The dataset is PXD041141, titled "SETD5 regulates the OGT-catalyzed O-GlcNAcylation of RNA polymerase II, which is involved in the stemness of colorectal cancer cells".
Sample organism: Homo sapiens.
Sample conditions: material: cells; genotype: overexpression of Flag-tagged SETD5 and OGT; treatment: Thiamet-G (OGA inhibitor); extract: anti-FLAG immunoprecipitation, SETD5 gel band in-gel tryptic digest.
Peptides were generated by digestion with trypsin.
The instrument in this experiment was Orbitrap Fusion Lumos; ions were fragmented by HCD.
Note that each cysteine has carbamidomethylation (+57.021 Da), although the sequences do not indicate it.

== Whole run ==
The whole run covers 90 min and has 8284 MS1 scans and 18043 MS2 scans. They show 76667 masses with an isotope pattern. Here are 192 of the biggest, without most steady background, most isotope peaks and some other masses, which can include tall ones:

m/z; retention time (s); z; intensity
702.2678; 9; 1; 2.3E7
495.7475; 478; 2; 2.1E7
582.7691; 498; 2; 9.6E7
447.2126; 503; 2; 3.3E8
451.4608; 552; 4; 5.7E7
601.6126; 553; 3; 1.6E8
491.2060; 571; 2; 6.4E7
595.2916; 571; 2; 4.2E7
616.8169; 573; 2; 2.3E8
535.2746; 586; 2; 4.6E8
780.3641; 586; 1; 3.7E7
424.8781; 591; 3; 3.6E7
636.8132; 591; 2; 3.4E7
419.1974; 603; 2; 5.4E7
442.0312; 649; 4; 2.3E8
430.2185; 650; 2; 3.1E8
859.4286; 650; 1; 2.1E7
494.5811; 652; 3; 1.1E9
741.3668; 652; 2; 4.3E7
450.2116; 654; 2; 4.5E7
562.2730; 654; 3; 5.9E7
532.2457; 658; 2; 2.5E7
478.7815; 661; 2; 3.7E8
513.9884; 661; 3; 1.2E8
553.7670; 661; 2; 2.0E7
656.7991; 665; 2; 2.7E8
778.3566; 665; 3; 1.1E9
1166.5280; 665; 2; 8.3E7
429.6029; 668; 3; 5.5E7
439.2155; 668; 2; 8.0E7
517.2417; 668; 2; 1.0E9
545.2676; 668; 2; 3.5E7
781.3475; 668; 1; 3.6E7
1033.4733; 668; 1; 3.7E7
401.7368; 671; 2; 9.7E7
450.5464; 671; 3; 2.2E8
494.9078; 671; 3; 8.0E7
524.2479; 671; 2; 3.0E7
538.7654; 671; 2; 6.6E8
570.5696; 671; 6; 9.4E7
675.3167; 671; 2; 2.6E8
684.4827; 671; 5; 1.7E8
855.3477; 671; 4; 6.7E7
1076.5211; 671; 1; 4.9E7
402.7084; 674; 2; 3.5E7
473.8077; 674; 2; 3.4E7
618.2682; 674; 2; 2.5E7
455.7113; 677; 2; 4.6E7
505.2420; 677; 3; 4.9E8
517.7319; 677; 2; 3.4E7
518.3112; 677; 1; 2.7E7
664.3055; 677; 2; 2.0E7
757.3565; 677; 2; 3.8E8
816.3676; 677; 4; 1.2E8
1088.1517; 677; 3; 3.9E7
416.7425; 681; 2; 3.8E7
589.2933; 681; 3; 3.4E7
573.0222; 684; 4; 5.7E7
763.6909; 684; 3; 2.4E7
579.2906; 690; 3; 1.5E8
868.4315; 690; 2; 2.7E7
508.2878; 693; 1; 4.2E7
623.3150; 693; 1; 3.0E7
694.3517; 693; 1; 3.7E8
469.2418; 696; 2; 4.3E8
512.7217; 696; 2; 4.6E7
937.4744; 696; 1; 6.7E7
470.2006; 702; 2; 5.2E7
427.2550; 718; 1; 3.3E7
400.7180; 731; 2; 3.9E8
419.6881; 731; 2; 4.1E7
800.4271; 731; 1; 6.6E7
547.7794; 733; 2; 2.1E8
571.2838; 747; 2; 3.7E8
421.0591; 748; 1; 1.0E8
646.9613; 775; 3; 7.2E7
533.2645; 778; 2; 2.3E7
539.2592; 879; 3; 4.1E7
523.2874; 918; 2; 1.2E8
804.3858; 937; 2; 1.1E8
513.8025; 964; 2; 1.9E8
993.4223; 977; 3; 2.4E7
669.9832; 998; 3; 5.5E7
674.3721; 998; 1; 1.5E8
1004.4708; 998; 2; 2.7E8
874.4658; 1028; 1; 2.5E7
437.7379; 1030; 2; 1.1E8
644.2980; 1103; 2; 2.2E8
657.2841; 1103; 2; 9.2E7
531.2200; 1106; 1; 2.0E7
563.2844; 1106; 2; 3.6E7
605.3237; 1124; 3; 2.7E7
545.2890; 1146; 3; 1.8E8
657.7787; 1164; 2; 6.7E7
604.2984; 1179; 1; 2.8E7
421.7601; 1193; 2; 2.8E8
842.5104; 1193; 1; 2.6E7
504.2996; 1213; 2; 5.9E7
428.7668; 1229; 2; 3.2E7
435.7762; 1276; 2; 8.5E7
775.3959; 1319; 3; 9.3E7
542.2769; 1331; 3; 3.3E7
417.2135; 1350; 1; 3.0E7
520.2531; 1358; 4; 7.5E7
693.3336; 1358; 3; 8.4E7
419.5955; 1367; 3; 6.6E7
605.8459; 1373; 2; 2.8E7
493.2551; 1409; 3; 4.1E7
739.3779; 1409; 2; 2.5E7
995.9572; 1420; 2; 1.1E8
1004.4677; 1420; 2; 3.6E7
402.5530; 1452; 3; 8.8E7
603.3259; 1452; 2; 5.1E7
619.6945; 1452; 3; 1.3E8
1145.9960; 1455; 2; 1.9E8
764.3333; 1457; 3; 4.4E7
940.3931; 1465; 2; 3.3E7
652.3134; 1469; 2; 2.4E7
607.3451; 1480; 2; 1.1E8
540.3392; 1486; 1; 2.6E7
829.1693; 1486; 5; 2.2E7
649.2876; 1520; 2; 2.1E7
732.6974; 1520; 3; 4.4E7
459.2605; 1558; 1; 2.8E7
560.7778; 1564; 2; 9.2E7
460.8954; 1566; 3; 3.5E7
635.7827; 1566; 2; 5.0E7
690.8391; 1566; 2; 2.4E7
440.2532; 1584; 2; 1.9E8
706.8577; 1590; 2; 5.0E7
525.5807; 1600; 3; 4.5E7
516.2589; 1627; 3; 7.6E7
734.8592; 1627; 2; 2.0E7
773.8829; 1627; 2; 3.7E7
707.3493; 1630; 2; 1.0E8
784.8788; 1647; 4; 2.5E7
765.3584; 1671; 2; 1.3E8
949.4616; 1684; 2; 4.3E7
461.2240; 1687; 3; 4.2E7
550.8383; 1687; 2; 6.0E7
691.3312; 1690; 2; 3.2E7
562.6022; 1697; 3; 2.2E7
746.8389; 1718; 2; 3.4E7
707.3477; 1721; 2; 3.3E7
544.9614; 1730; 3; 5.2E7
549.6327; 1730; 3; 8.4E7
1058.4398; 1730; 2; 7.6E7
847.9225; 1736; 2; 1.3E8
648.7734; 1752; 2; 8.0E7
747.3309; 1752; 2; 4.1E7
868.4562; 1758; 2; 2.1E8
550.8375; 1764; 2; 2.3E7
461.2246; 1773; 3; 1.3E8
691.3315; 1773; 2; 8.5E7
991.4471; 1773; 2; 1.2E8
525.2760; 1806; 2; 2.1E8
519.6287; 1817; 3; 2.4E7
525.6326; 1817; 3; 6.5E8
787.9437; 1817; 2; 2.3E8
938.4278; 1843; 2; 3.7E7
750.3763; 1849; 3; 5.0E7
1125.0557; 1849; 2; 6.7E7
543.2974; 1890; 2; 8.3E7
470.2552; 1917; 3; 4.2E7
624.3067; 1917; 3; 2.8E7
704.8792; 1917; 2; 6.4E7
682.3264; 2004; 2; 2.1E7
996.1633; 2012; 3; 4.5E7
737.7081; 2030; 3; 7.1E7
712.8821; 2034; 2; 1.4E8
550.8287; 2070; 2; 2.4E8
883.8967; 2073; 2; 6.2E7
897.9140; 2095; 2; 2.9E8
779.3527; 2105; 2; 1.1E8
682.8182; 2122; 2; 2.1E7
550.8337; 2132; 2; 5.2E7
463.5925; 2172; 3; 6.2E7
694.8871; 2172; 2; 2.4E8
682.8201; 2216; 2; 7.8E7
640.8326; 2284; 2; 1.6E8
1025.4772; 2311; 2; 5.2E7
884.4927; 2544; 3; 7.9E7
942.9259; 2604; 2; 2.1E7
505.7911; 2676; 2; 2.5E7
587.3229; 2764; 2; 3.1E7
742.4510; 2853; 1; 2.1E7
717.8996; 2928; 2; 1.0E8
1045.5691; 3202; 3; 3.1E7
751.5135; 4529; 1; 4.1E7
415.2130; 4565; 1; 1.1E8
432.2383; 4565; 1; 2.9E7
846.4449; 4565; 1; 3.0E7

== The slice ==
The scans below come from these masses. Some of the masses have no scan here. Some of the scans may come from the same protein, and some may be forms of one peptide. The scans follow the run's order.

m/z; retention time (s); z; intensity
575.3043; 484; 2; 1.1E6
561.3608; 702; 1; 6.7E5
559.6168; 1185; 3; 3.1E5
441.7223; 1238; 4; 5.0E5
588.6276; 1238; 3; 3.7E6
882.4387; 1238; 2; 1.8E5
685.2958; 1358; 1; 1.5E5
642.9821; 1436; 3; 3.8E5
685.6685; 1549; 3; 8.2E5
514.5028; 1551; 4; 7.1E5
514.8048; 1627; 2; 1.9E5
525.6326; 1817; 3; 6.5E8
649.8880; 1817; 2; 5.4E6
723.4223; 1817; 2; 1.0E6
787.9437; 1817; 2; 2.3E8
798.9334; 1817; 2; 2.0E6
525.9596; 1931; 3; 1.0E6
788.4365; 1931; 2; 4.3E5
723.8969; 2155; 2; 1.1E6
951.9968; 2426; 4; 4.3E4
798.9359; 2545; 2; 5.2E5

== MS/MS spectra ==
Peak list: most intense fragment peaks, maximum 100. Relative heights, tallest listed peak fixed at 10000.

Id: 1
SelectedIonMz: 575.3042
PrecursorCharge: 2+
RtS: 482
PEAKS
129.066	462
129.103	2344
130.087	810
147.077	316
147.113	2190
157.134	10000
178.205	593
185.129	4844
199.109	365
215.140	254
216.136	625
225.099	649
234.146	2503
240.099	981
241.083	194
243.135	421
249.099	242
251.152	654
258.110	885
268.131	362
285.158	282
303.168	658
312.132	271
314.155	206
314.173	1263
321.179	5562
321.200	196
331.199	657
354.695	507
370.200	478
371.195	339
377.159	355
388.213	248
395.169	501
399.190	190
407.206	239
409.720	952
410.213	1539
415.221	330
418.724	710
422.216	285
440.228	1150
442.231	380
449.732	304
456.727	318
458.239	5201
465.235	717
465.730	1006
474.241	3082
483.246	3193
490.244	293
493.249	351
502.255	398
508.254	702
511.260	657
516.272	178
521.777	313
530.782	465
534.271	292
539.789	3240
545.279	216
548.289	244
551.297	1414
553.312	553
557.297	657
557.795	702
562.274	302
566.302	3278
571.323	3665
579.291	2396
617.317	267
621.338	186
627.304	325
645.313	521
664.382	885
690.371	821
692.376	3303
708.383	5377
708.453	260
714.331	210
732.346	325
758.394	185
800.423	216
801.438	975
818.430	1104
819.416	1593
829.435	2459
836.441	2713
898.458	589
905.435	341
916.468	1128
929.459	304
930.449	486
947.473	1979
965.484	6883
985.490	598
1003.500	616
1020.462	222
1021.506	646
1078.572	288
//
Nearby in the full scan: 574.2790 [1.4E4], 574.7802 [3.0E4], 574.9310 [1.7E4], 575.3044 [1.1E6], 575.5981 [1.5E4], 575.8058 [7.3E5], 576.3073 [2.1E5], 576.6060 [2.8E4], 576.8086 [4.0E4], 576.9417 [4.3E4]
Annotation: 147.11 [y1 +K] | 234.15 [y2 +S] | 321.18 [y3 +S] | 458.24 [y4 +H] | 571.32 [y5 +L] | 708.38 [y6 +H] | 354.70 [y6++] | 836.44 [y7 +Q] | 418.72 [y7++] | 965.48 [y8 +E] | 483.25 [y8++] | 1078.57 [y9 +L] | 539.79 [y9++] | 185.13 [b2 +AL] | 314.17 [b3 +E] | 442.23 [b4 +Q] | 579.29 [b5 +H] | 692.38 [b6 +L] | 829.44 [b7 +H] | 415.22 [b7++] | 916.47 [b8 +S] | 1003.50 [b9 +S] | 502.26 [b9++] | 129.10 [y1-H2O] | 130.09 [y1-NH3] | 216.14 [y2-H2O] | 303.17 [y3-H2O] | 440.23 [y4-H2O] | 553.31 [y5-H2O] | 690.37 [y6-H2O] | 818.43 [y7-H2O] | 819.42 [y7-NH3] | 409.72 [y7-H2O++] | 410.21 [y7-NH3++] | 947.47 [y8-H2O] | 474.24 [y8-H2O++] | 530.78 [y9-H2O++] | 898.46 [b8-H2O] | 449.73 [b8-H2O++] | 985.49 [b9-H2O] | 493.25 [b9-H2O++] | 157.13 [a2] | 551.30 [a5] | 664.38 [a6] | 801.44 [a7] | 566.30 [parent-H2O++] | 215.14 [int(LE-CO)] | 225.10 [int(HS)] | 240.10 [int(EQ-H2O)] | 243.14 [int(LE)] | 251.15 [int(HL)] | 258.11 [int(EQ)] | 312.13 [int(HSS)] | 371.20 [int(LEQ)] | 377.16 [int(EQH-H2O)] | 388.21 [int(HLH)] | 395.17 [int(EQH)] | 508.25 [int(LEQH)] | 516.27 [int(QHLH)]
Likeliest peptide: ALEQHLHSSK (99%)

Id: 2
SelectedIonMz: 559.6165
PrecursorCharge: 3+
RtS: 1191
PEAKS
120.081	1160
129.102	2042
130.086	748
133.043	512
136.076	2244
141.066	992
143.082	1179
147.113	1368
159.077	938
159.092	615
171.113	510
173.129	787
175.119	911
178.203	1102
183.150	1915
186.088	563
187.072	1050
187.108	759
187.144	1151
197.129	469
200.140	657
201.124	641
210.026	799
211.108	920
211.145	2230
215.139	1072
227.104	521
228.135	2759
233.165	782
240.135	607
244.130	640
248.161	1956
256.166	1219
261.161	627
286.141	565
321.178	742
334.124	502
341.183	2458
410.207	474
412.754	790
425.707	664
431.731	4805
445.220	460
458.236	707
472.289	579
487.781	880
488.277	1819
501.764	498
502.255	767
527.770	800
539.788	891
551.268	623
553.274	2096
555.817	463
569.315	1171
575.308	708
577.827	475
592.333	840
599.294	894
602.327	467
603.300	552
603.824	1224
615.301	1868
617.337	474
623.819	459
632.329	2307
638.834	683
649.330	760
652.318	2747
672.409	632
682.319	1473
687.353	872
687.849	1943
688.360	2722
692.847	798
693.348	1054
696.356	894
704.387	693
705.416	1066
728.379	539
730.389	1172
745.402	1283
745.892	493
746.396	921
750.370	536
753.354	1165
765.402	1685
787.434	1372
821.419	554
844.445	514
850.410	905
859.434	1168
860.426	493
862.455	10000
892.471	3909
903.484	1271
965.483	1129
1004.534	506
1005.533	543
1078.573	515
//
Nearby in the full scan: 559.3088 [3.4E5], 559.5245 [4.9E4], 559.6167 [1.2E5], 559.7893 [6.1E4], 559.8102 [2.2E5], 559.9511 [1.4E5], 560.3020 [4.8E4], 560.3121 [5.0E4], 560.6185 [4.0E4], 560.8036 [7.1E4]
Compared with scan 1, the neutral mass is about 527.23 Da heavier. Recurring here: scan 1's y1, y3, y4, y8, y9 and y9++.
Annotation: 147.11 [y1 +K] | 321.18 [y3 +SS] | 458.24 [y4 +H] | 965.48 [y8] | 1078.57 [y9 +L] | 539.79 [y9++] | 575.31 [y10++ +A] | 632.33 [y11++ +N] | 696.36 [y12++ +Q] | 745.89 [y13++ +V] | 187.07 [b2 +AD] | 286.14 [b3 +V] | 129.10 [y1-H2O] | 130.09 [y1-NH3] | 410.21 [y7-NH3++] | 623.82 [y11-NH3++] | 687.35 [y12-H2O++] | 687.85 [y12-NH3++] | 159.08 [a2]
Likeliest peptide: ADVQNALEQHLHSSK (90%)

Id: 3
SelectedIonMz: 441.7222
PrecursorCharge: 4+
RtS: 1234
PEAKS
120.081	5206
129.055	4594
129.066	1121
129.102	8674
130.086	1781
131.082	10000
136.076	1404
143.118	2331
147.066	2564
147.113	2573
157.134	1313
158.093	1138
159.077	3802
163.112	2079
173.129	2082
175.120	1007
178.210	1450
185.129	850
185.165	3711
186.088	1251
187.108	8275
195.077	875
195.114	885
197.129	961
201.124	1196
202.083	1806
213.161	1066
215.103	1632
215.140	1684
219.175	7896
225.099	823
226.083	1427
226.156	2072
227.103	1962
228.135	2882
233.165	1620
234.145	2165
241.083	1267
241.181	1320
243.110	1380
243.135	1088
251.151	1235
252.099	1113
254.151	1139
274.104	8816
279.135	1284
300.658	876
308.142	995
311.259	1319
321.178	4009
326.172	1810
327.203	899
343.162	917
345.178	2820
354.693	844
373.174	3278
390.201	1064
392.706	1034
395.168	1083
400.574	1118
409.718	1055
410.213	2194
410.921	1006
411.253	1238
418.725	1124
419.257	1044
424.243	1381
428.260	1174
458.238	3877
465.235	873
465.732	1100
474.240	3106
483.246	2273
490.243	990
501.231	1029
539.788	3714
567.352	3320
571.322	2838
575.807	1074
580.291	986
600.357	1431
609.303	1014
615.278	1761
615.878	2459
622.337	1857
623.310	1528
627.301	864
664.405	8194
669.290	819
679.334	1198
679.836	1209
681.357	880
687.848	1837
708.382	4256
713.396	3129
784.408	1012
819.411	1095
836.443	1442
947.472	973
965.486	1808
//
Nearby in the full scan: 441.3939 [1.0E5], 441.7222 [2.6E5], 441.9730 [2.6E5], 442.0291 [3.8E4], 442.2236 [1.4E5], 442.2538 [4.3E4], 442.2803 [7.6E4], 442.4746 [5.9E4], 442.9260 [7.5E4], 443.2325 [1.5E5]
Relative to scan 2, the neutral mass is about 87.03 Da heavier. The peaks in common include that scan's y1, y3, y4, y8 and y9++. Moved by the same mass: scan 2's b2 to 274.10 (b3 here), b3 to 373.17 (b4 here).
Annotation: 147.11 [y1 +K] | 234.15 [y2 +S] | 321.18 [y3 +S] | 458.24 [y4 +H] | 571.32 [y5 +L] | 708.38 [y6 +H] | 354.69 [y6++] | 836.44 [y7 +Q] | 418.73 [y7++] | 965.49 [y8 +E] | 483.25 [y8++] | 539.79 [y9++ +L] | 159.08 [b2 +SA] | 274.10 [b3 +D] | 373.17 [b4 +V] | 501.23 [b5 +Q] | 615.28 [b6 +N] | 129.10 [y1-H2O] | 130.09 [y1-NH3] | 819.41 [y7-NH3] | 409.72 [y7-H2O++] | 410.21 [y7-NH3++] | 947.47 [y8-H2O] | 474.24 [y8-H2O++] | 687.85 [y12-NH3++] | 669.29 [b7-NH3] | 131.08 [a2] | 345.18 [a4] | 343.16 [int(DVQ)] | 395.17 [int(EQH)]
Likeliest peptide: SADVQNALEQHLHSSK (99%)

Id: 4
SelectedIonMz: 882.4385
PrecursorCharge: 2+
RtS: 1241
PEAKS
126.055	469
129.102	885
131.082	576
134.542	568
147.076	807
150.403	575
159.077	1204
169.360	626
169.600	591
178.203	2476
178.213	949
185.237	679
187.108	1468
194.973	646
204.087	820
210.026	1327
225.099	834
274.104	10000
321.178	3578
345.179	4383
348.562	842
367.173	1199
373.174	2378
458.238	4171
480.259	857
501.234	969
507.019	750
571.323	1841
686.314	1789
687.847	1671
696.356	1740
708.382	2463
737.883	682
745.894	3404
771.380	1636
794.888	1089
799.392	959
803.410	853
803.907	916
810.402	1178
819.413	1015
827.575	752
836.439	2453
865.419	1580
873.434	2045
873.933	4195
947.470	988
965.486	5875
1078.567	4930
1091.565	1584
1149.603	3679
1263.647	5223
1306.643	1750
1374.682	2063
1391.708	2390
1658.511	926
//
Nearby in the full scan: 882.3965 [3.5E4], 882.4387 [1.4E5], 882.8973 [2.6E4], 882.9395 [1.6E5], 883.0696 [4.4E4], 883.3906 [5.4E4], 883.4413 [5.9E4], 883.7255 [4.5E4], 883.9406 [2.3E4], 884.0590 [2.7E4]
Same neutral mass as scan 3, at another charge and at about the same time. The peaks in common include scan 3's b4, b5, y3, y4, y5, y6, y7 and y8.
Annotation: 321.18 [y3 +SSK] | 458.24 [y4 +H] | 571.32 [y5 +L] | 708.38 [y6 +H] | 836.44 [y7 +Q] | 965.49 [y8 +E] | 1078.57 [y9 +L] | 1149.60 [y10 +A] | 1263.65 [y11 +N] | 1391.71 [y12 +Q] | 696.36 [y12++] | 745.89 [y13++ +V] | 803.41 [y14++ +D] | 159.08 [b2 +SA] | 274.10 [b3 +D] | 373.17 [b4 +V] | 501.23 [b5 +Q] | 686.31 [b7 +NA] | 799.39 [b8 +L] | 1306.64 [b12] | 129.10 [y1-H2O] | 819.41 [y7-NH3] | 947.47 [y8-H2O] | 1374.68 [y12-NH3] | 687.85 [y12-NH3++] | 794.89 [y14-NH3++] | 131.08 [a2] | 345.18 [a4] | 873.43 [parent-H2O++] | 873.93 [parent-NH3++] | 225.10 [int(HS)] | 803.91 [y14++ isotope]
Likeliest peptide: SADVQNALEQHLHSSK (99%)

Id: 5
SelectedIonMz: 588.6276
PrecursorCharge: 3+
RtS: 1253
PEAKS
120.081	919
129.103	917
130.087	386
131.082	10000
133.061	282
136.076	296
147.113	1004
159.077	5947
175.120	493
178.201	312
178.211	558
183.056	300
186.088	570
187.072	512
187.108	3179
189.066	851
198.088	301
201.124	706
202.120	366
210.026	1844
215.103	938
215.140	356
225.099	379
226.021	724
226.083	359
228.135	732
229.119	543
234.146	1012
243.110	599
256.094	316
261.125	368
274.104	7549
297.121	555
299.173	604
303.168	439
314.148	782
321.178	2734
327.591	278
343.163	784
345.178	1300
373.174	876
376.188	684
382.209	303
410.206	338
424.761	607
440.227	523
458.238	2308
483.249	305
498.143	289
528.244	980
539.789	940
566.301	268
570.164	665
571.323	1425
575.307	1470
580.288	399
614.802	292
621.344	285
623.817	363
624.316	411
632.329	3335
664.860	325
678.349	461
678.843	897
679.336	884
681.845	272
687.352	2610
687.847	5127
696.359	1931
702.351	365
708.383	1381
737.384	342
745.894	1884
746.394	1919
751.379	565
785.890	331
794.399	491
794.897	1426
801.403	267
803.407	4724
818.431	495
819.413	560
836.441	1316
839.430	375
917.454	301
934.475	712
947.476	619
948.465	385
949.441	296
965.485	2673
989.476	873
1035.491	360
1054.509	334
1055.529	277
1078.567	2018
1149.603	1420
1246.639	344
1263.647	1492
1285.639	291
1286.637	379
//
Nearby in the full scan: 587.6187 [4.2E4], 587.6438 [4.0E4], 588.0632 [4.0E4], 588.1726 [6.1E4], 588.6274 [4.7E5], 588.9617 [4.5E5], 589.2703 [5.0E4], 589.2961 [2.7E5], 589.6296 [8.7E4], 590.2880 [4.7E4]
Same neutral mass as scan 3, at another charge and at about the same time. The peaks in common include that scan's y3, y4, y5, y6, y7, y8, y8++ and y9++.
Annotation: 147.11 [y1 +K] | 234.15 [y2 +S] | 321.18 [y3 +S] | 458.24 [y4 +H] | 571.32 [y5 +L] | 708.38 [y6 +H] | 836.44 [y7 +Q] | 965.49 [y8 +E] | 483.25 [y8++] | 1078.57 [y9 +L] | 539.79 [y9++] | 1149.60 [y10 +A] | 575.31 [y10++] | 1263.65 [y11 +N] | 632.33 [y11++] | 696.36 [y12++ +Q] | 745.89 [y13++ +V] | 803.41 [y14++ +D] | 159.08 [b2 +SA] | 274.10 [b3 +D] | 373.17 [b4 +V] | 129.10 [y1-H2O] | 130.09 [y1-NH3] | 303.17 [y3-H2O] | 440.23 [y4-H2O] | 818.43 [y7-H2O] | 819.41 [y7-NH3] | 947.48 [y8-H2O] | 948.47 [y8-NH3] | 566.30 [y10-H2O++] | 623.82 [y11-NH3++] | 687.35 [y12-H2O++] | 687.85 [y12-NH3++] | 737.38 [y13-NH3++] | 794.40 [y14-H2O++] | 794.90 [y14-NH3++] | 256.09 [b3-H2O] | 131.08 [a2] | 345.18 [a4] | 186.09 [int(NA)] | 187.07 [int(AD)] | 187.11 [int(DV-CO)] | 215.10 [int(DV)] | 225.10 [int(HS)] | 228.14 [int(VQ)] | 243.11 [int(QN)] | 299.17 [int(NAL)] | 314.15 [int(QNA)] | 343.16 [int(DVQ)] | 624.32 [y11-NH3++ isotope] | 746.39 [y13++ isotope]
Likeliest peptide: SADVQNALEQHLHSSK (99%)

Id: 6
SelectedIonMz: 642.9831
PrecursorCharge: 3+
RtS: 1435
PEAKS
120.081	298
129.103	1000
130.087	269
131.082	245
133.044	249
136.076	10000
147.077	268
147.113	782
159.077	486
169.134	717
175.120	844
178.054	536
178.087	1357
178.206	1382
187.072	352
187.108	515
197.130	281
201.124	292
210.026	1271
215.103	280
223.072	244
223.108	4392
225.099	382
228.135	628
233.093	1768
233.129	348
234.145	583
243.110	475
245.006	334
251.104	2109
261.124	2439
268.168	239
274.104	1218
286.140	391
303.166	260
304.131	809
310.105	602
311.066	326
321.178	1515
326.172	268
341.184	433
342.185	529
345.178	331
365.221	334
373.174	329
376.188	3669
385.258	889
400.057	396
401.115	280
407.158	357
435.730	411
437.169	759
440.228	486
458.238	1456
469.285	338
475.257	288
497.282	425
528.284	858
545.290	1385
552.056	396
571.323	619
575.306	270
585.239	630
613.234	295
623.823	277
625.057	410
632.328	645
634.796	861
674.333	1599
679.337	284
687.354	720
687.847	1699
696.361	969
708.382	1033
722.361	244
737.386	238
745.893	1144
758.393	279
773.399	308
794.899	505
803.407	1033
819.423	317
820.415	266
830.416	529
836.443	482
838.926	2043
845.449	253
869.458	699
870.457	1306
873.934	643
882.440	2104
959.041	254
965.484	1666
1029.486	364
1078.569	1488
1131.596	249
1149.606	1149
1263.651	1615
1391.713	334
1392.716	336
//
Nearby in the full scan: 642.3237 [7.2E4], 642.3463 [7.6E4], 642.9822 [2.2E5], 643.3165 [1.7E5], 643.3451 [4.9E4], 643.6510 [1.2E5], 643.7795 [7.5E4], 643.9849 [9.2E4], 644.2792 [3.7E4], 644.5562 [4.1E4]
Compared with scan 4, this peptide measures about 163.07 Da heavier. The peaks in common include that scan's y8, y9, y10, y11, y12, y12++, y13++ and y14++. Moved by the same mass: scan 4's b3 to 437.17 (b4 here).
Annotation: 147.11 [y1 +K] | 234.15 [y2 +S] | 321.18 [y3 +S] | 458.24 [y4 +H] | 571.32 [y5 +L] | 708.38 [y6 +H] | 836.44 [y7 +Q] | 965.48 [y8 +E] | 1078.57 [y9 +L] | 1149.61 [y10 +A] | 575.31 [y10++] | 1263.65 [y11 +N] | 632.33 [y11++] | 1391.71 [y12 +Q] | 696.36 [y12++] | 745.89 [y13++ +V] | 803.41 [y14++ +D] | 838.93 [y15++ +A] | 882.44 [y16++ +S] | 251.10 [b2 +YS] | 437.17 [b4 +AD] | 129.10 [y1-H2O] | 130.09 [y1-NH3] | 303.17 [y3-H2O] | 440.23 [y4-H2O] | 1131.60 [y10-H2O] | 687.35 [y12-H2O++] | 687.85 [y12-NH3++] | 737.39 [y13-NH3++] | 794.90 [y14-NH3++] | 830.42 [y15-NH3++] | 873.93 [y16-NH3++] | 233.09 [b2-H2O] | 304.13 [b3-H2O] | 223.11 [a2] | 131.08 [int(SA-CO)] | 159.08 [int(SA)] | 187.07 [int(AD)] | 187.11 [int(DV-CO)] | 215.10 [int(DV)] | 225.10 [int(HS)] | 228.14 [int(VQ)] | 243.11 [int(QN)] | 274.10 [int(SAD)] | 286.14 [int(ADV)] | 373.17 [int(SADV)] | 136.08 [immonium Y] | 1392.72 [y12 isotope]
Likeliest peptide: YSADVQNALEQHLHSSK (99%)

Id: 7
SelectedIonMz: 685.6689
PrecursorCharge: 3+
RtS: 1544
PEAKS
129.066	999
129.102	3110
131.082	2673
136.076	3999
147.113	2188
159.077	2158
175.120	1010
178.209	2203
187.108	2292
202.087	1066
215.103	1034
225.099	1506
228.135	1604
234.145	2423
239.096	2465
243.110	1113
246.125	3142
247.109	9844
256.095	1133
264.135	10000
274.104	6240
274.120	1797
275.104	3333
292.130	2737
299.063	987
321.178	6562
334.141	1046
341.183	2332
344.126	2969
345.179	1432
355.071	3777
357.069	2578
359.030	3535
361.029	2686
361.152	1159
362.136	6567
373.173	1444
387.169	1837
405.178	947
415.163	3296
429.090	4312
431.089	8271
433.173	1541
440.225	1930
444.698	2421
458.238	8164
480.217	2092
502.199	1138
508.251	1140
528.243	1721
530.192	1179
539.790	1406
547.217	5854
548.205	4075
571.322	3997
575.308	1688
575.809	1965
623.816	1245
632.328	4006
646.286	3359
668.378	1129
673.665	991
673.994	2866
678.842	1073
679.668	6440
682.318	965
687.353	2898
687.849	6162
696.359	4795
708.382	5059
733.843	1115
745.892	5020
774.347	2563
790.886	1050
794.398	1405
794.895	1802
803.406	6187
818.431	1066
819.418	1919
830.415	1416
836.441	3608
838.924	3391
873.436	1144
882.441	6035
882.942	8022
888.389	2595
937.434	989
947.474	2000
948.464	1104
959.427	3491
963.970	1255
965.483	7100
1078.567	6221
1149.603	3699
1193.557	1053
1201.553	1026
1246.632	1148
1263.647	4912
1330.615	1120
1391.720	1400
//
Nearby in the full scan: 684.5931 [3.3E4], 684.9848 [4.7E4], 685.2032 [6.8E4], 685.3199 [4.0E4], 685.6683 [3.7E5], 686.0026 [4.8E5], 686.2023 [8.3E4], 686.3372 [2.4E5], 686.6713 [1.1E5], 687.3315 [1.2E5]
Compared with scan 6, the neutral mass is about 128.06 Da heavier. Shared peaks include scan 6's y11, y11++, y12, y12++, y13++, y14++, y15++ and y16++.
Annotation: 147.11 [y1 +K] | 234.15 [y2 +S] | 321.18 [y3 +S] | 458.24 [y4 +H] | 571.32 [y5 +L] | 708.38 [y6 +H] | 836.44 [y7 +Q] | 965.48 [y8 +E] | 1078.57 [y9 +L] | 539.79 [y9++] | 1149.60 [y10 +A] | 575.31 [y10++] | 1263.65 [y11 +N] | 632.33 [y11++] | 1391.72 [y12 +Q] | 696.36 [y12++] | 745.89 [y13++ +V] | 803.41 [y14++ +D] | 838.92 [y15++ +A] | 882.44 [y16++ +S] | 963.97 [y17++ +Y] | 292.13 [b2 +QY] | 129.10 [y1-H2O] | 440.23 [y4-H2O] | 818.43 [y7-H2O] | 819.42 [y7-NH3] | 947.47 [y8-H2O] | 948.46 [y8-NH3] | 1246.63 [y11-NH3] | 623.82 [y11-NH3++] | 687.35 [y12-H2O++] | 687.85 [y12-NH3++] | 794.40 [y14-H2O++] | 794.90 [y14-NH3++] | 830.42 [y15-NH3++] | 873.44 [y16-H2O++] | 274.12 [b2-H2O] | 275.10 [b2-NH3] | 361.15 [b3-H2O] | 362.14 [b3-NH3] | 433.17 [b4-NH3] | 547.22 [b5-H2O] | 548.21 [b5-NH3] | 646.29 [b6-H2O] | 774.35 [b7-H2O] | 888.39 [b8-H2O] | 959.43 [b9-H2O] | 1201.55 [b11-H2O] | 733.84 [b13-H2O++] | 264.14 [a2] | 679.67 [parent-H2O+++] | 131.08 [int(SA-CO)] | 159.08 [int(SA)] | 187.11 [int(DV-CO)] | 215.10 [int(DV)] | 225.10 [int(HS)] | 228.14 [int(VQ)] | 243.11 [int(QN)] | 256.10 [int(SAD-H2O)] | 274.10 [int(SAD)] | 373.17 [int(SADV)] | 508.25 [int(LEQH)] | 136.08 [immonium Y] | 575.81 [y10++ isotope] | 882.94 [y16++ isotope]
Likeliest peptide: QYSADVQNALEQHLHSSK (99%)

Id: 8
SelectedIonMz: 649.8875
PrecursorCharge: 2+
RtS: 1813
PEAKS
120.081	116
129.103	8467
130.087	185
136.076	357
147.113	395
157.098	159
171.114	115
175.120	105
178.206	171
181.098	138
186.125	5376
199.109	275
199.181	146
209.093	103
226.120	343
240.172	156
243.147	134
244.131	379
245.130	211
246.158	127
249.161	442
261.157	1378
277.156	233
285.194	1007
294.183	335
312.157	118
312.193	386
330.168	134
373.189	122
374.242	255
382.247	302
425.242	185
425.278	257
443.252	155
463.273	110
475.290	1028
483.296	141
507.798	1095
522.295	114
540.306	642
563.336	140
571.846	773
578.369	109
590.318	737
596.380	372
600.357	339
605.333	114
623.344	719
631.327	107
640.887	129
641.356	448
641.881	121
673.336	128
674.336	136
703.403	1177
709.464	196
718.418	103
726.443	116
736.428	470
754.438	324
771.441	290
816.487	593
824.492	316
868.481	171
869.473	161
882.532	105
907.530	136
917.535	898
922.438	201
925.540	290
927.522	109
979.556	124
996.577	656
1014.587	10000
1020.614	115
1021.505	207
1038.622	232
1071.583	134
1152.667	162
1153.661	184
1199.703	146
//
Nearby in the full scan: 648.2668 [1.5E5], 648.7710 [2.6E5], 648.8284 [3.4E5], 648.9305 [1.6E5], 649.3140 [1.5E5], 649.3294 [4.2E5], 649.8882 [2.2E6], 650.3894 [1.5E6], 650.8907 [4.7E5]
Annotation: 147.11 [y1 +K] | 261.16 [y2 +N] | 374.24 [y3 +I] | 475.29 [y4 +T] | 590.32 [y5 +D] | 703.40 [y6 +L] | 816.49 [y7 +I] | 917.54 [y8 +T] | 1014.59 [y9 +P] | 507.80 [y9++] | 571.85 [y10++ +K] | 1199.70 [y11 +G] | 600.36 [y11++] | 157.10 [b2 +VG] | 285.19 [b3 +K] | 382.25 [b4 +P] | 483.30 [b5 +T] | 596.38 [b6 +I] | 709.46 [b7 +L] | 824.49 [b8 +D] | 925.54 [b9 +T] | 463.27 [b9++] | 1038.62 [b10 +I] | 1152.67 [b11 +N] | 130.09 [y1-NH3] | 243.15 [y2-H2O] | 244.13 [y2-NH3] | 996.58 [y9-H2O] | 563.34 [y10-NH3++] | 578.37 [b6-H2O] | 907.53 [b9-H2O] | 1020.61 [b10-H2O] | 129.10 [a2] | 640.89 [parent-H2O++] | 171.11 [int(PT-CO)] | 181.10 [int(PT-H2O)] | 186.13 [int(GK)] | 199.11 [int(PT)] | 294.18 [int(PTI-H2O)] | 312.16 [int(LDT-H2O)] | 312.19 [int(PTI)] | 330.17 [int(LDT)] | 425.28 [int(PTIL)] | 443.25 [int(TILD)] | 540.31 [int(PTILD)] | 641.36 [int(PTILDT)] | 1153.66 [b11 isotope]
Likeliest peptide: VGKPTILDTINK (99%)

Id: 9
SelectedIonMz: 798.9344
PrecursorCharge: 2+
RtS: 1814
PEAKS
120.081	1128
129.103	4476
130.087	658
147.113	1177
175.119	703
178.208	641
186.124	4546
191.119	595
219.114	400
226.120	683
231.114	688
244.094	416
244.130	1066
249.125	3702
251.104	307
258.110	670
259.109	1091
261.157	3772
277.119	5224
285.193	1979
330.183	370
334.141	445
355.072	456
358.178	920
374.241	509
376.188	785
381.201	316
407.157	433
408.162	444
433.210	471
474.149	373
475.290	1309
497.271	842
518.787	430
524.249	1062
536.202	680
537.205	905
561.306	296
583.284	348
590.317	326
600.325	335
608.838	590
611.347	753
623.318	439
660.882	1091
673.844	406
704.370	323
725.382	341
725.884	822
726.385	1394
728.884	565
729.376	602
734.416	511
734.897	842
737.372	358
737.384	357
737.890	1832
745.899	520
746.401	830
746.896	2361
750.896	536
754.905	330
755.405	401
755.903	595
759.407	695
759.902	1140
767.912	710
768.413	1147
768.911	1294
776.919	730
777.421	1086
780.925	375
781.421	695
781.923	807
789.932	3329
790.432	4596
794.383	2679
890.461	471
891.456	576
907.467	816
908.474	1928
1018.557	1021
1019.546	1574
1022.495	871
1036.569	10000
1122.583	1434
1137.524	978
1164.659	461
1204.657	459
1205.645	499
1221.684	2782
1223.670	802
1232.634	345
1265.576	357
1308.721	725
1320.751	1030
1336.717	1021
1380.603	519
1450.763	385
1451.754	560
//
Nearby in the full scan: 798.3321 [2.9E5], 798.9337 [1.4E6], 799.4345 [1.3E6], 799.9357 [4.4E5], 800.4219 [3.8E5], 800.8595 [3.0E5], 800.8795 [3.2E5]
Against scan 8, the neutral mass is about 298.09 Da heavier. The two peak together, so the shorter may have broken off the longer in the ion source. The peaks in common include that scan's y1, y2, y3 and y4. Moved by the same mass: scan 8's b8 to 1122.58 (b10 here), b10 to 1336.72 (b12 here), b11 to 1450.76 (b13 here).
Annotation: 147.11 [y1 +K] | 261.16 [y2 +N] | 374.24 [y3 +I] | 475.29 [y4 +T] | 725.38 [y6 +LD[Cation:Na]] | 1036.57 [y9 +PTI] | 518.79 [y9++] | 1164.66 [y10 +K] | 1221.68 [y11 +G] | 611.35 [y11++] | 1320.75 [y12 +V] | 660.88 [y12++] | 734.42 [y13++ +F] | 277.12 [b2 +EF] | 376.19 [b3 +V] | 433.21 [b4 +G] | 561.31 [b5 +K] | 759.41 [b7 +PT] | 1122.58 [b10 +ILD[Cation:Na]] | 1336.72 [b12 +TI] | 1450.76 [b13 +N] | 725.88 [b13++] | 129.10 [y1-H2O] | 130.09 [y1-NH3] | 244.13 [y2-NH3] | 1018.56 [y9-H2O] | 1019.55 [y9-NH3] | 1204.66 [y11-NH3] | 259.11 [b2-H2O] | 358.18 [b3-H2O] | 249.13 [a2] | 1308.72 [a12] | 789.93 [parent-H2O++] | 186.12 [int(GK)] | 251.10 [int(LD[Cation:Na])] | 285.19 [int(VGK)] | 120.08 [immonium F] | 726.39 [b13++ isotope] | 790.43 [parent-H2O++ isotope]
Likeliest peptide: EFVGKPTILDTINK, carrying a sodium ion in place of a proton (+21.982 Da) at an undetermined site (90%)

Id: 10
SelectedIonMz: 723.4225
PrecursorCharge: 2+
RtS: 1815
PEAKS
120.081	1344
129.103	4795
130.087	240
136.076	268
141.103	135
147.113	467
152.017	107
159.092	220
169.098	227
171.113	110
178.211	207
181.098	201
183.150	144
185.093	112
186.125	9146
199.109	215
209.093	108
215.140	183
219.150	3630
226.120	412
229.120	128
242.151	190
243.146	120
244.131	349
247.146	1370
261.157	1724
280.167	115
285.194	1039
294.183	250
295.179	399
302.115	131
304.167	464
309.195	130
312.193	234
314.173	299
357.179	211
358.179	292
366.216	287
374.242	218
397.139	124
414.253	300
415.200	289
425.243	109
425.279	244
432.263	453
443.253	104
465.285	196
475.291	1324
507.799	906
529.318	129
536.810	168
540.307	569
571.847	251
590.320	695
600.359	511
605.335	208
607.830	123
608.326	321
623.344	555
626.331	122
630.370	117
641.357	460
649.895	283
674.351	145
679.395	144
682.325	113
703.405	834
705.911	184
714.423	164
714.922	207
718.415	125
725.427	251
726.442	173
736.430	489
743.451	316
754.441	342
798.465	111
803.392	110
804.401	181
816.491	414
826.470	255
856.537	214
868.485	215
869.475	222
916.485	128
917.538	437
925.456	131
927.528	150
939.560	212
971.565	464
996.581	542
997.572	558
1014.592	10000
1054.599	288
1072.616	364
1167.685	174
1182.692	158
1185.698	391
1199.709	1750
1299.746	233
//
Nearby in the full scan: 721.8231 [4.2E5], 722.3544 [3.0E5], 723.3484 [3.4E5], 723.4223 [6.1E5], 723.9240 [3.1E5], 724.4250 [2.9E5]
Compared with scan 8, this peptide measures about 147.07 Da heavier. The two peak together, so the shorter may have broken off the longer in the ion source. Recurring here: scan 8's y6, y7, y8, y9, y9++, y10++, y11 and y11++. Moved by the same mass: scan 8's b2 to 304.17 (b3 here), b3 to 432.26 (b4 here), b4 to 529.32 (b5 here), b5 to 630.37 (b6 here), b6 to 743.45 (b7 here).
Annotation: 147.11 [y1 +K] | 261.16 [y2 +N] | 374.24 [y3 +I] | 475.29 [y4 +T] | 590.32 [y5 +D] | 703.41 [y6 +L] | 816.49 [y7 +I] | 917.54 [y8 +T] | 1014.59 [y9 +P] | 507.80 [y9++] | 571.85 [y10++ +K] | 1199.71 [y11 +G] | 600.36 [y11++] | 649.90 [y12++ +V] | 247.15 [b2 +FV] | 304.17 [b3 +G] | 432.26 [b4 +K] | 529.32 [b5 +P] | 630.37 [b6 +T] | 743.45 [b7 +I] | 856.54 [b8 +L] | 971.57 [b9 +D] | 1072.62 [b10 +T] | 536.81 [b10++] | 1185.70 [b11 +I] | 1299.75 [b12 +N] | 129.10 [y1-H2O] | 130.09 [y1-NH3] | 243.15 [y2-H2O] | 244.13 [y2-NH3] | 996.58 [y9-H2O] | 997.57 [y9-NH3] | 1182.69 [y11-NH3] | 414.25 [b4-H2O] | 1054.60 [b10-H2O] | 1167.69 [b11-H2O] | 219.15 [a2] | 714.42 [parent-H2O++] | 714.92 [parent-NH3++] | 171.11 [int(PT-CO)] | 181.10 [int(PT-H2O)] | 186.13 [int(GK)] | 199.11 [int(PT)] | 215.14 [int(TI)] | 229.12 [int(LD)] | 285.19 [int(VGK)] | 294.18 [int(PTI-H2O)] | 312.19 [int(PTI)] | 425.28 [int(PTIL)] | 443.25 [int(TILD)] | 540.31 [int(PTILD)] | 641.36 [int(PTILDT)] | 120.08 [immonium F]
Likeliest peptide: FVGKPTILDTINK (99%)

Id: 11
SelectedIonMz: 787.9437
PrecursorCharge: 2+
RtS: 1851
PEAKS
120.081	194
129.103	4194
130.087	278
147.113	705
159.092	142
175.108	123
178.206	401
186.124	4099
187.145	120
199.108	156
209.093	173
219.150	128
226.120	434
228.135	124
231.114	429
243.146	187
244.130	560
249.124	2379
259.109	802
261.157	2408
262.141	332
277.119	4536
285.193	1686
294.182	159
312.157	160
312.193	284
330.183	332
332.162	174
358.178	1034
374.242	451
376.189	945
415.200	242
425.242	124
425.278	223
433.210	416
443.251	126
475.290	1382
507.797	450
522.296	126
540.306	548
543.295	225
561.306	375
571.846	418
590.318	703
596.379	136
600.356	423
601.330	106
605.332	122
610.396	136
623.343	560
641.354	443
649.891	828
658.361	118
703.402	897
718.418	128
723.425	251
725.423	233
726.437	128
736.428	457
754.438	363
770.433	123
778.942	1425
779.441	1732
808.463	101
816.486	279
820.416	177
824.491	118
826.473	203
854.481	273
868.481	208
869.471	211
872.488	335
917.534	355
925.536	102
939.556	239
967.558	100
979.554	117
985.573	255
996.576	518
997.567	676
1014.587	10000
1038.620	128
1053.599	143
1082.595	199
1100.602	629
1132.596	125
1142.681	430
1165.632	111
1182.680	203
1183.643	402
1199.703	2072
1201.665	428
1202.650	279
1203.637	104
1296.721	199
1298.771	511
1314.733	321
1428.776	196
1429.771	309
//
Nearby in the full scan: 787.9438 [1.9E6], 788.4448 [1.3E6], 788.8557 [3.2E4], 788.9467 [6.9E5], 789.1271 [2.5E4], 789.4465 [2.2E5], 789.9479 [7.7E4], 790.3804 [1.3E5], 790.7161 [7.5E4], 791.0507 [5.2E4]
Against scan 9, this peptide measures about 21.98 Da lighter. Shared peaks include that scan's b2, b3, b4, b5, y1, y2, y3 and y4. Shifted by that mass: scan 9's b10 to 1100.60, b12 to 1314.73, b13 to 1428.78, y6 to 703.40, y9 to 1014.59.
Annotation: 147.11 [y1 +K] | 261.16 [y2 +N] | 374.24 [y3 +I] | 475.29 [y4 +T] | 590.32 [y5 +D] | 703.40 [y6 +L] | 816.49 [y7 +I] | 917.53 [y8 +T] | 1014.59 [y9 +P] | 507.80 [y9++] | 1142.68 [y10 +K] | 571.85 [y10++] | 1199.70 [y11 +G] | 600.36 [y11++] | 1298.77 [y12 +V] | 649.89 [y12++] | 723.43 [y13++ +F] | 277.12 [b2 +EF] | 376.19 [b3 +V] | 433.21 [b4 +G] | 561.31 [b5 +K] | 658.36 [b6 +P] | 872.49 [b8 +TI] | 985.57 [b9 +L] | 1100.60 [b10 +D] | 601.33 [b11++ +T] | 1314.73 [b12 +I] | 1428.78 [b13 +N] | 129.10 [y1-H2O] | 130.09 [y1-NH3] | 243.15 [y2-H2O] | 244.13 [y2-NH3] | 996.58 [y9-H2O] | 997.57 [y9-NH3] | 1182.68 [y11-NH3] | 259.11 [b2-H2O] | 358.18 [b3-H2O] | 415.20 [b4-H2O] | 543.30 [b5-H2O] | 854.48 [b8-H2O] | 967.56 [b9-H2O] | 1082.60 [b10-H2O] | 1183.64 [b11-H2O] | 1296.72 [b12-H2O] | 249.12 [a2] | 778.94 [parent-H2O++] | 186.12 [int(GK)] | 199.11 [int(PT)] | 228.14 [int(IN)] | 285.19 [int(VGK)] | 294.18 [int(PTI-H2O)] | 312.19 [int(PTI)] | 425.28 [int(PTIL)] | 443.25 [int(TILD)] | 540.31 [int(PTILD)] | 641.35 [int(PTILDT)] | 120.08 [immonium F] | 779.44 [parent-H2O++ isotope] | 1429.77 [b13 isotope]
Likeliest peptide: EFVGKPTILDTINK (99%)

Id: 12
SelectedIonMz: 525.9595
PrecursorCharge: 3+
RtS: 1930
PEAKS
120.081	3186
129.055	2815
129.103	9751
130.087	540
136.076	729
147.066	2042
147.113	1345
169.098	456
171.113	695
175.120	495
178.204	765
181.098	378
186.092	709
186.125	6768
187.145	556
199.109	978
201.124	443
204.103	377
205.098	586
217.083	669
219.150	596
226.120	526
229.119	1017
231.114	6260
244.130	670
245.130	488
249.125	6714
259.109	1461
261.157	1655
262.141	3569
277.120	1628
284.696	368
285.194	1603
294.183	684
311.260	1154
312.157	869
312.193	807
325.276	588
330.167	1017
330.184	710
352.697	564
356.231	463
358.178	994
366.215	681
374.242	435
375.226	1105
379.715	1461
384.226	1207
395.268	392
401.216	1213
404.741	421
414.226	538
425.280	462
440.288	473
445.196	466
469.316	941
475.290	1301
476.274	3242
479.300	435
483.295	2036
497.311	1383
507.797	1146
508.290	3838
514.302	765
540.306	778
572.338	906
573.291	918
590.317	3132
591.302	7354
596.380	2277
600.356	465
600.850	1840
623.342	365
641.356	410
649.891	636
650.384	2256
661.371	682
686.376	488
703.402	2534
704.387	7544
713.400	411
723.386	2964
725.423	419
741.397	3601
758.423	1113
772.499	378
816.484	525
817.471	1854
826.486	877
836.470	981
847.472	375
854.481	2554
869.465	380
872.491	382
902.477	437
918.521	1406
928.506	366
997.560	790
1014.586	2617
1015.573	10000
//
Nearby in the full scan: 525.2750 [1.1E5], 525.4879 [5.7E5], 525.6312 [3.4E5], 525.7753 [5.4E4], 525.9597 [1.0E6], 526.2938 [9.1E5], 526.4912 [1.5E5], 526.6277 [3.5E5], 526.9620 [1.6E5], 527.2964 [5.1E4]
Relative to scan 11, the neutral mass is about 0.98 Da heavier. Shared peaks include that scan's b2, b8 and y1. Shifted by that mass: scan 11's y2 to 262.14, y3 to 375.23, y4 to 476.27, y5 to 591.30, y6 to 704.39.
Annotation: 147.11 [y1 +K] | 262.14 [y2 +N[Deamidated]] | 375.23 [y3 +I] | 476.27 [y4 +T] | 591.30 [y5 +D] | 704.39 [y6 +L] | 352.70 [y6++] | 817.47 [y7 +I] | 918.52 [y8 +T] | 1015.57 [y9 +P] | 508.29 [y9++] | 572.34 [y10++ +K] | 600.85 [y11++ +G] | 650.38 [y12++ +V] | 277.12 [b2 +EF] | 872.49 [b8] | 129.10 [y1-H2O] | 130.09 [y1-NH3] | 244.13 [y2-H2O] | 573.29 [y5-H2O] | 686.38 [y6-H2O] | 997.56 [y9-H2O] | 259.11 [b2-H2O] | 358.18 [b3-H2O] | 741.40 [b7-H2O] | 854.48 [b8-H2O] | 249.13 [a2] | 171.11 [int(PT-CO)] | 181.10 [int(PT-H2O)] | 186.13 [int(GK)] | 199.11 [int(PT)] | 201.12 [int(LD-CO)] | 217.08 [int(DT)] | 229.12 [int(LD)] | 285.19 [int(VGK)] | 294.18 [int(PTI-H2O)] | 312.16 [int(LDT-H2O)] | 312.19 [int(PTI)] | 330.17 [int(LDT)] | 384.23 [int(GKPT)] | 425.28 [int(PTIL)] | 440.29 [int(KPTI)] | 445.20 [int(DTIN[Deamidated])] | 540.31 [int(PTILD)] | 641.36 [int(PTILDT)] | 120.08 [immonium F]
Likeliest peptide: EFVGKPTILDTIN[Deamidated]K (90%)

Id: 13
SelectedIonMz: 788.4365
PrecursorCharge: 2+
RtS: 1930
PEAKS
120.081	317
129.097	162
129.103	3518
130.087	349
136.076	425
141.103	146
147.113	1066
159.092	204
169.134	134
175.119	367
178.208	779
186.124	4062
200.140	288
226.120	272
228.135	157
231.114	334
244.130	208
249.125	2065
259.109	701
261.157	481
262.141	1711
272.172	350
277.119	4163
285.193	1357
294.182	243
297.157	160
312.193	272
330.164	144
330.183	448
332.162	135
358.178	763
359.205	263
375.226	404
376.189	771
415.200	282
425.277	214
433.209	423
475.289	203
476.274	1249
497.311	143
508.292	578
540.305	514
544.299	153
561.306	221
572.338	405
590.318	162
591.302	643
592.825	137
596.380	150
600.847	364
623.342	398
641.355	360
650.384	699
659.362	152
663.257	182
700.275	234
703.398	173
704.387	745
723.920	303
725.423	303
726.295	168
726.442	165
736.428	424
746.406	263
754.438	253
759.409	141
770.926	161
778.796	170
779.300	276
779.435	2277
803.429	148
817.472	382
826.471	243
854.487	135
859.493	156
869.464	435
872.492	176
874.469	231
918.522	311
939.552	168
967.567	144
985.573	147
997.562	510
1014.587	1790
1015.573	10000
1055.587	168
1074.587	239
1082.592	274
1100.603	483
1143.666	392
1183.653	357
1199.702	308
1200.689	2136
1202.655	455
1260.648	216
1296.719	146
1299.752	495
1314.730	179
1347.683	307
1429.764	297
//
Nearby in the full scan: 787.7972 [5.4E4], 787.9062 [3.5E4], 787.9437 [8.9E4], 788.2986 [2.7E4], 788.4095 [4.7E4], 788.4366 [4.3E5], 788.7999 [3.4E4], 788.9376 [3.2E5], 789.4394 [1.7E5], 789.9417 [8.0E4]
Same neutral mass as scan 12, at another charge and at about the same time. Shared peaks include scan 12's y6, y7, y8, y9, y9++, y10++, y11++ and y12++.
Annotation: 147.11 [y1 +K] | 262.14 [y2 +N[Deamidated]] | 375.23 [y3 +I] | 476.27 [y4 +T] | 591.30 [y5 +D] | 704.39 [y6 +L] | 817.47 [y7 +I] | 918.52 [y8 +T] | 1015.57 [y9 +P] | 508.29 [y9++] | 1143.67 [y10 +K] | 572.34 [y10++] | 1200.69 [y11 +G] | 600.85 [y11++] | 1299.75 [y12 +V] | 650.38 [y12++] | 723.92 [y13++ +F] | 277.12 [b2 +EF] | 376.19 [b3 +V] | 433.21 [b4 +G] | 561.31 [b5 +K] | 759.41 [b7 +PT] | 872.49 [b8 +I] | 985.57 [b9 +L] | 1100.60 [b10 +D] | 1314.73 [b12 +TI] | 1429.76 [b13 +N[Deamidated]] | 129.10 [y1-H2O] | 130.09 [y1-NH3] | 244.13 [y2-H2O] | 997.56 [y9-H2O] | 259.11 [b2-H2O] | 358.18 [b3-H2O] | 415.20 [b4-H2O] | 854.49 [b8-H2O] | 967.57 [b9-H2O] | 1082.59 [b10-H2O] | 1296.72 [b12-H2O] | 249.13 [a2] | 779.44 [parent-H2O++] | 186.12 [int(GK)] | 285.19 [int(VGK)] | 294.18 [int(PTI-H2O)] | 312.19 [int(PTI)] | 425.28 [int(PTIL)] | 540.31 [int(PTILD)] | 641.36 [int(PTILDT)] | 120.08 [immonium F]
Likeliest peptide: EFVGKPTILDTIN[Deamidated]K (99%)

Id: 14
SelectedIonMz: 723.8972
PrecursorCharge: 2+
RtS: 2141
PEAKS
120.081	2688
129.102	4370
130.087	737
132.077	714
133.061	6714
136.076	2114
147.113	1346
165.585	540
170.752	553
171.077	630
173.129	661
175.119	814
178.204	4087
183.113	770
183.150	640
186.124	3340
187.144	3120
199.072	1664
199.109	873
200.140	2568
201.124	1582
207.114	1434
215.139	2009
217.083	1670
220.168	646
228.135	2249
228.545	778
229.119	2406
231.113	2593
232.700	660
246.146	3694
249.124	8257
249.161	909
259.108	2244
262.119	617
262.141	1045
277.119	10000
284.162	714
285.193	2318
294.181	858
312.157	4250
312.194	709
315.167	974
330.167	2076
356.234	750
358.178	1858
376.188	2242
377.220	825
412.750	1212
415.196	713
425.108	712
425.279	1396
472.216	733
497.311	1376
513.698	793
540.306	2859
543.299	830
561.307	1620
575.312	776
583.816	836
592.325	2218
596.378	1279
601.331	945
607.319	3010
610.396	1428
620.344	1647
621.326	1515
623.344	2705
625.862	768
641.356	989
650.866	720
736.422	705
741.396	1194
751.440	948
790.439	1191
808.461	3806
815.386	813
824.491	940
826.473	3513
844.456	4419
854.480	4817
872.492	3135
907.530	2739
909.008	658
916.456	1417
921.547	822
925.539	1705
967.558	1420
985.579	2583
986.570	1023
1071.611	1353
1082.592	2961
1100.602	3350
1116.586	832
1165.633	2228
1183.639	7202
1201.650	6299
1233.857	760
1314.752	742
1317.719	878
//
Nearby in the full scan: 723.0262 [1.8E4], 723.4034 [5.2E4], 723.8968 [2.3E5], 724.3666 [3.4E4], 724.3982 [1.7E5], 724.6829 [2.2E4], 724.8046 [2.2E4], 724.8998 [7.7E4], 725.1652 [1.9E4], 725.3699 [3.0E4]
Against scan 11, the neutral mass is about 128.09 Da lighter. The peaks in common include that scan's b2, b3, b5, b8, b9, b10, b11++ and b12. Moved by the same mass: that scan's y2 to 133.06 (y1 here), y3 to 246.15 (y2 here), y6 to 575.31 (y5 here), y11 to 1071.61 (y10 here).
Annotation: 133.06 [y1 +N] | 246.15 [y2 +I] | 575.31 [y5 +LDT] | 1071.61 [y10] | 277.12 [b2 +EF] | 376.19 [b3 +V] | 561.31 [b5 +GK] | 872.49 [b8 +PTI] | 985.58 [b9 +L] | 1100.60 [b10 +D] | 1201.65 [b11 +T] | 601.33 [b11++] | 1314.75 [b12 +I] | 228.14 [y2-H2O] | 229.12 [y2-NH3] | 330.17 [y3-NH3] | 650.87 [y12-NH3++] | 259.11 [b2-H2O] | 358.18 [b3-H2O] | 415.20 [b4-H2O] | 543.30 [b5-H2O] | 741.40 [b7-H2O] | 854.48 [b8-H2O] | 967.56 [b9-H2O] | 1082.59 [b10-H2O] | 1183.64 [b11-H2O] | 592.33 [b11-H2O++] | 249.12 [a2] | 186.12 [int(GK)] | 187.14 [int(TI-CO)] | 199.07 [int(DT-H2O)] | 199.11 [int(PT)] | 215.14 [int(TI)] | 217.08 [int(DT)] | 285.19 [int(VGK)] | 294.18 [int(PTI-H2O)] | 312.19 [int(PTI)] | 425.28 [int(PTIL)] | 540.31 [int(PTILD)] | 641.36 [int(PTILDT)] | 120.08 [immonium F]
Likeliest peptide: EFVGKPTILDTIN (99%)

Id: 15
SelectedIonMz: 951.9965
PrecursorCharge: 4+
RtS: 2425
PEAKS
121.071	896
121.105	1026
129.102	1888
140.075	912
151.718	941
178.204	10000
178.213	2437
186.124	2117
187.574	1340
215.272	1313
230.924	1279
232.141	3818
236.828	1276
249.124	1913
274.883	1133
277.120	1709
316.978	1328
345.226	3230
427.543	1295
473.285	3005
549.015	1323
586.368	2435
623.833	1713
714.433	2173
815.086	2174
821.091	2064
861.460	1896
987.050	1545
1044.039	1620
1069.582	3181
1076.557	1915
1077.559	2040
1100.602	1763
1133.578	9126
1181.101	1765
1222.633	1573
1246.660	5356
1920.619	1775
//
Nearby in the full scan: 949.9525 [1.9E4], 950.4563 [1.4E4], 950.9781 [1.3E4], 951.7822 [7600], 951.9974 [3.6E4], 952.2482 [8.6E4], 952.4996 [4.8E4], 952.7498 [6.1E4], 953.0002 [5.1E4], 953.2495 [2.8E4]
Annotation: 232.14 [y2 +GR] | 345.23 [y3 +L] | 473.29 [y4 +Q] | 586.37 [y5 +L] | 714.43 [y6 +Q] | 861.46 [y7 +M[Oxidation]] | 1076.56 [y9 +SQ] | 1133.58 [y10 +G] | 1246.66 [y11 +I] | 623.83 [y11++] | 277.12 [b2 +EF] | 1100.60 [b10] | 1069.58 [y10-CH4SO] | 249.12 [a2] | 186.12 [int(GK)] | 1077.56 [y9 isotope]
Likeliest peptide: EFVGKPTILDTINKTELACNNTVIGSQM[Oxidation]QLQLGR (90%)

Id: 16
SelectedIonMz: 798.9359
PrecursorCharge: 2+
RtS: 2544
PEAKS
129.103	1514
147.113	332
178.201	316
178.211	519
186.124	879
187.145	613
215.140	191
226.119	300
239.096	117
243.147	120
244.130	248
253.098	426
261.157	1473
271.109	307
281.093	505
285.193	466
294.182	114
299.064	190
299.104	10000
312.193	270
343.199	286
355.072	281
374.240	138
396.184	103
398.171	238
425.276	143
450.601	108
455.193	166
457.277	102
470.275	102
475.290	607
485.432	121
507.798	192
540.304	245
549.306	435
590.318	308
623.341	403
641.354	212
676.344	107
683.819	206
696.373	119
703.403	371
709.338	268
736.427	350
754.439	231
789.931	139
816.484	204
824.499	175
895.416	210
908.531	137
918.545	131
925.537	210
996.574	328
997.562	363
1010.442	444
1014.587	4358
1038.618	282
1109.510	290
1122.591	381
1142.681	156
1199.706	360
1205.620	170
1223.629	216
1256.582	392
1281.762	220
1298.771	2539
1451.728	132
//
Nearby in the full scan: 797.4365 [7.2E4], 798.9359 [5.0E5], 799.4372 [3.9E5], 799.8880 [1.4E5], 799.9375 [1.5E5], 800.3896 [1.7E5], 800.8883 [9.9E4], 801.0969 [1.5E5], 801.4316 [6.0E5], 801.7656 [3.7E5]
The same precursor as scan 9, but 12 min later. A modification may sit on another residue here, which would move the fragments between the two sites. The peaks in common include that scan's b10, y1, y2, y3 and y4.
Annotation: 147.11 [y1 +K] | 261.16 [y2 +N] | 374.24 [y3 +I] | 475.29 [y4 +T] | 590.32 [y5 +D] | 703.40 [y6 +L] | 816.48 [y7 +I] | 1014.59 [y9 +PT] | 507.80 [y9++] | 1142.68 [y10 +K] | 1199.71 [y11 +G] | 1298.77 [y12 +V] | 299.10 [b2 +E[Cation:Na]F] | 398.17 [b3 +V] | 455.19 [b4 +G] | 1122.59 [b10] | 1223.63 [b11 +T] | 129.10 [y1-H2O] | 243.15 [y2-H2O] | 244.13 [y2-NH3] | 457.28 [y4-H2O] | 996.57 [y9-H2O] | 997.56 [y9-NH3] | 281.09 [b2-H2O] | 1205.62 [b11-H2O] | 271.11 [a2] | 789.93 [parent-H2O++] | 186.12 [int(GK)] | 187.15 [int(TI-CO)] | 215.14 [int(TI)] | 285.19 [int(VGK)] | 294.18 [int(PTI-H2O)] | 312.19 [int(PTI)] | 425.28 [int(PTIL)] | 540.30 [int(PTILD)] | 641.35 [int(PTILDT)]
Likeliest peptide: EFVGKPTILDTINK with a sodium ion in place of a proton (+21.982 Da) (unlocalised) (90%)

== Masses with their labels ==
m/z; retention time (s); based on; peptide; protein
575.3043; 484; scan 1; ALEQHLHSSK; SETD5
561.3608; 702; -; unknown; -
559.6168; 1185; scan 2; ADVQNALEQHLHSSK; SETD5
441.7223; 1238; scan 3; SADVQNALEQHLHSSK; SETD5
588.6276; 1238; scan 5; SADVQNALEQHLHSSK; SETD5
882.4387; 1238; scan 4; SADVQNALEQHLHSSK; SETD5
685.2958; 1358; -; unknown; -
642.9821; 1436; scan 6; YSADVQNALEQHLHSSK; SETD5
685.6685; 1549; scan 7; QYSADVQNALEQHLHSSK; SETD5
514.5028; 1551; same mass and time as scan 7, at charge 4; QYSADVQNALEQHLHSSK; SETD5
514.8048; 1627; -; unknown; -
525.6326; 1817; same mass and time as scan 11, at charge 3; EFVGKPTILDTINK; SETD5
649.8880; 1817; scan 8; VGKPTILDTINK; SETD5
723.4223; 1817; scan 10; FVGKPTILDTINK; SETD5
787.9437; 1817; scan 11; EFVGKPTILDTINK; SETD5
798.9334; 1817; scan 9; EFVGKPTILDTINK with a sodium ion in place of a proton (+21.982 Da) (unlocalised); SETD5
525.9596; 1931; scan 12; EFVGKPTILDTIN[Deamidated]K; SETD5
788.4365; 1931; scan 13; EFVGKPTILDTIN[Deamidated]K; SETD5
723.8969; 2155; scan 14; EFVGKPTILDTIN; SETD5
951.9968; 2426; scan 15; EFVGKPTILDTINKTELACNNTVIGSQM[Oxidation]QLQLGR; SETD5
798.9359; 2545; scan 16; EFVGKPTILDTINK with a sodium ion in place of a proton (+21.982 Da); the site is not settled; SETD5

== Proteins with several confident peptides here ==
- Scans 1, 2, 3, 4, 5, 6, 7, 8, 9, 10, 11, 12, 13, 14, 15 and 16: 10 peptides of Histone-lysine N-methyltransferase SETD5 (SETD5, Q9C0A6). These scans cover residues 224-275 of its 1442 residues.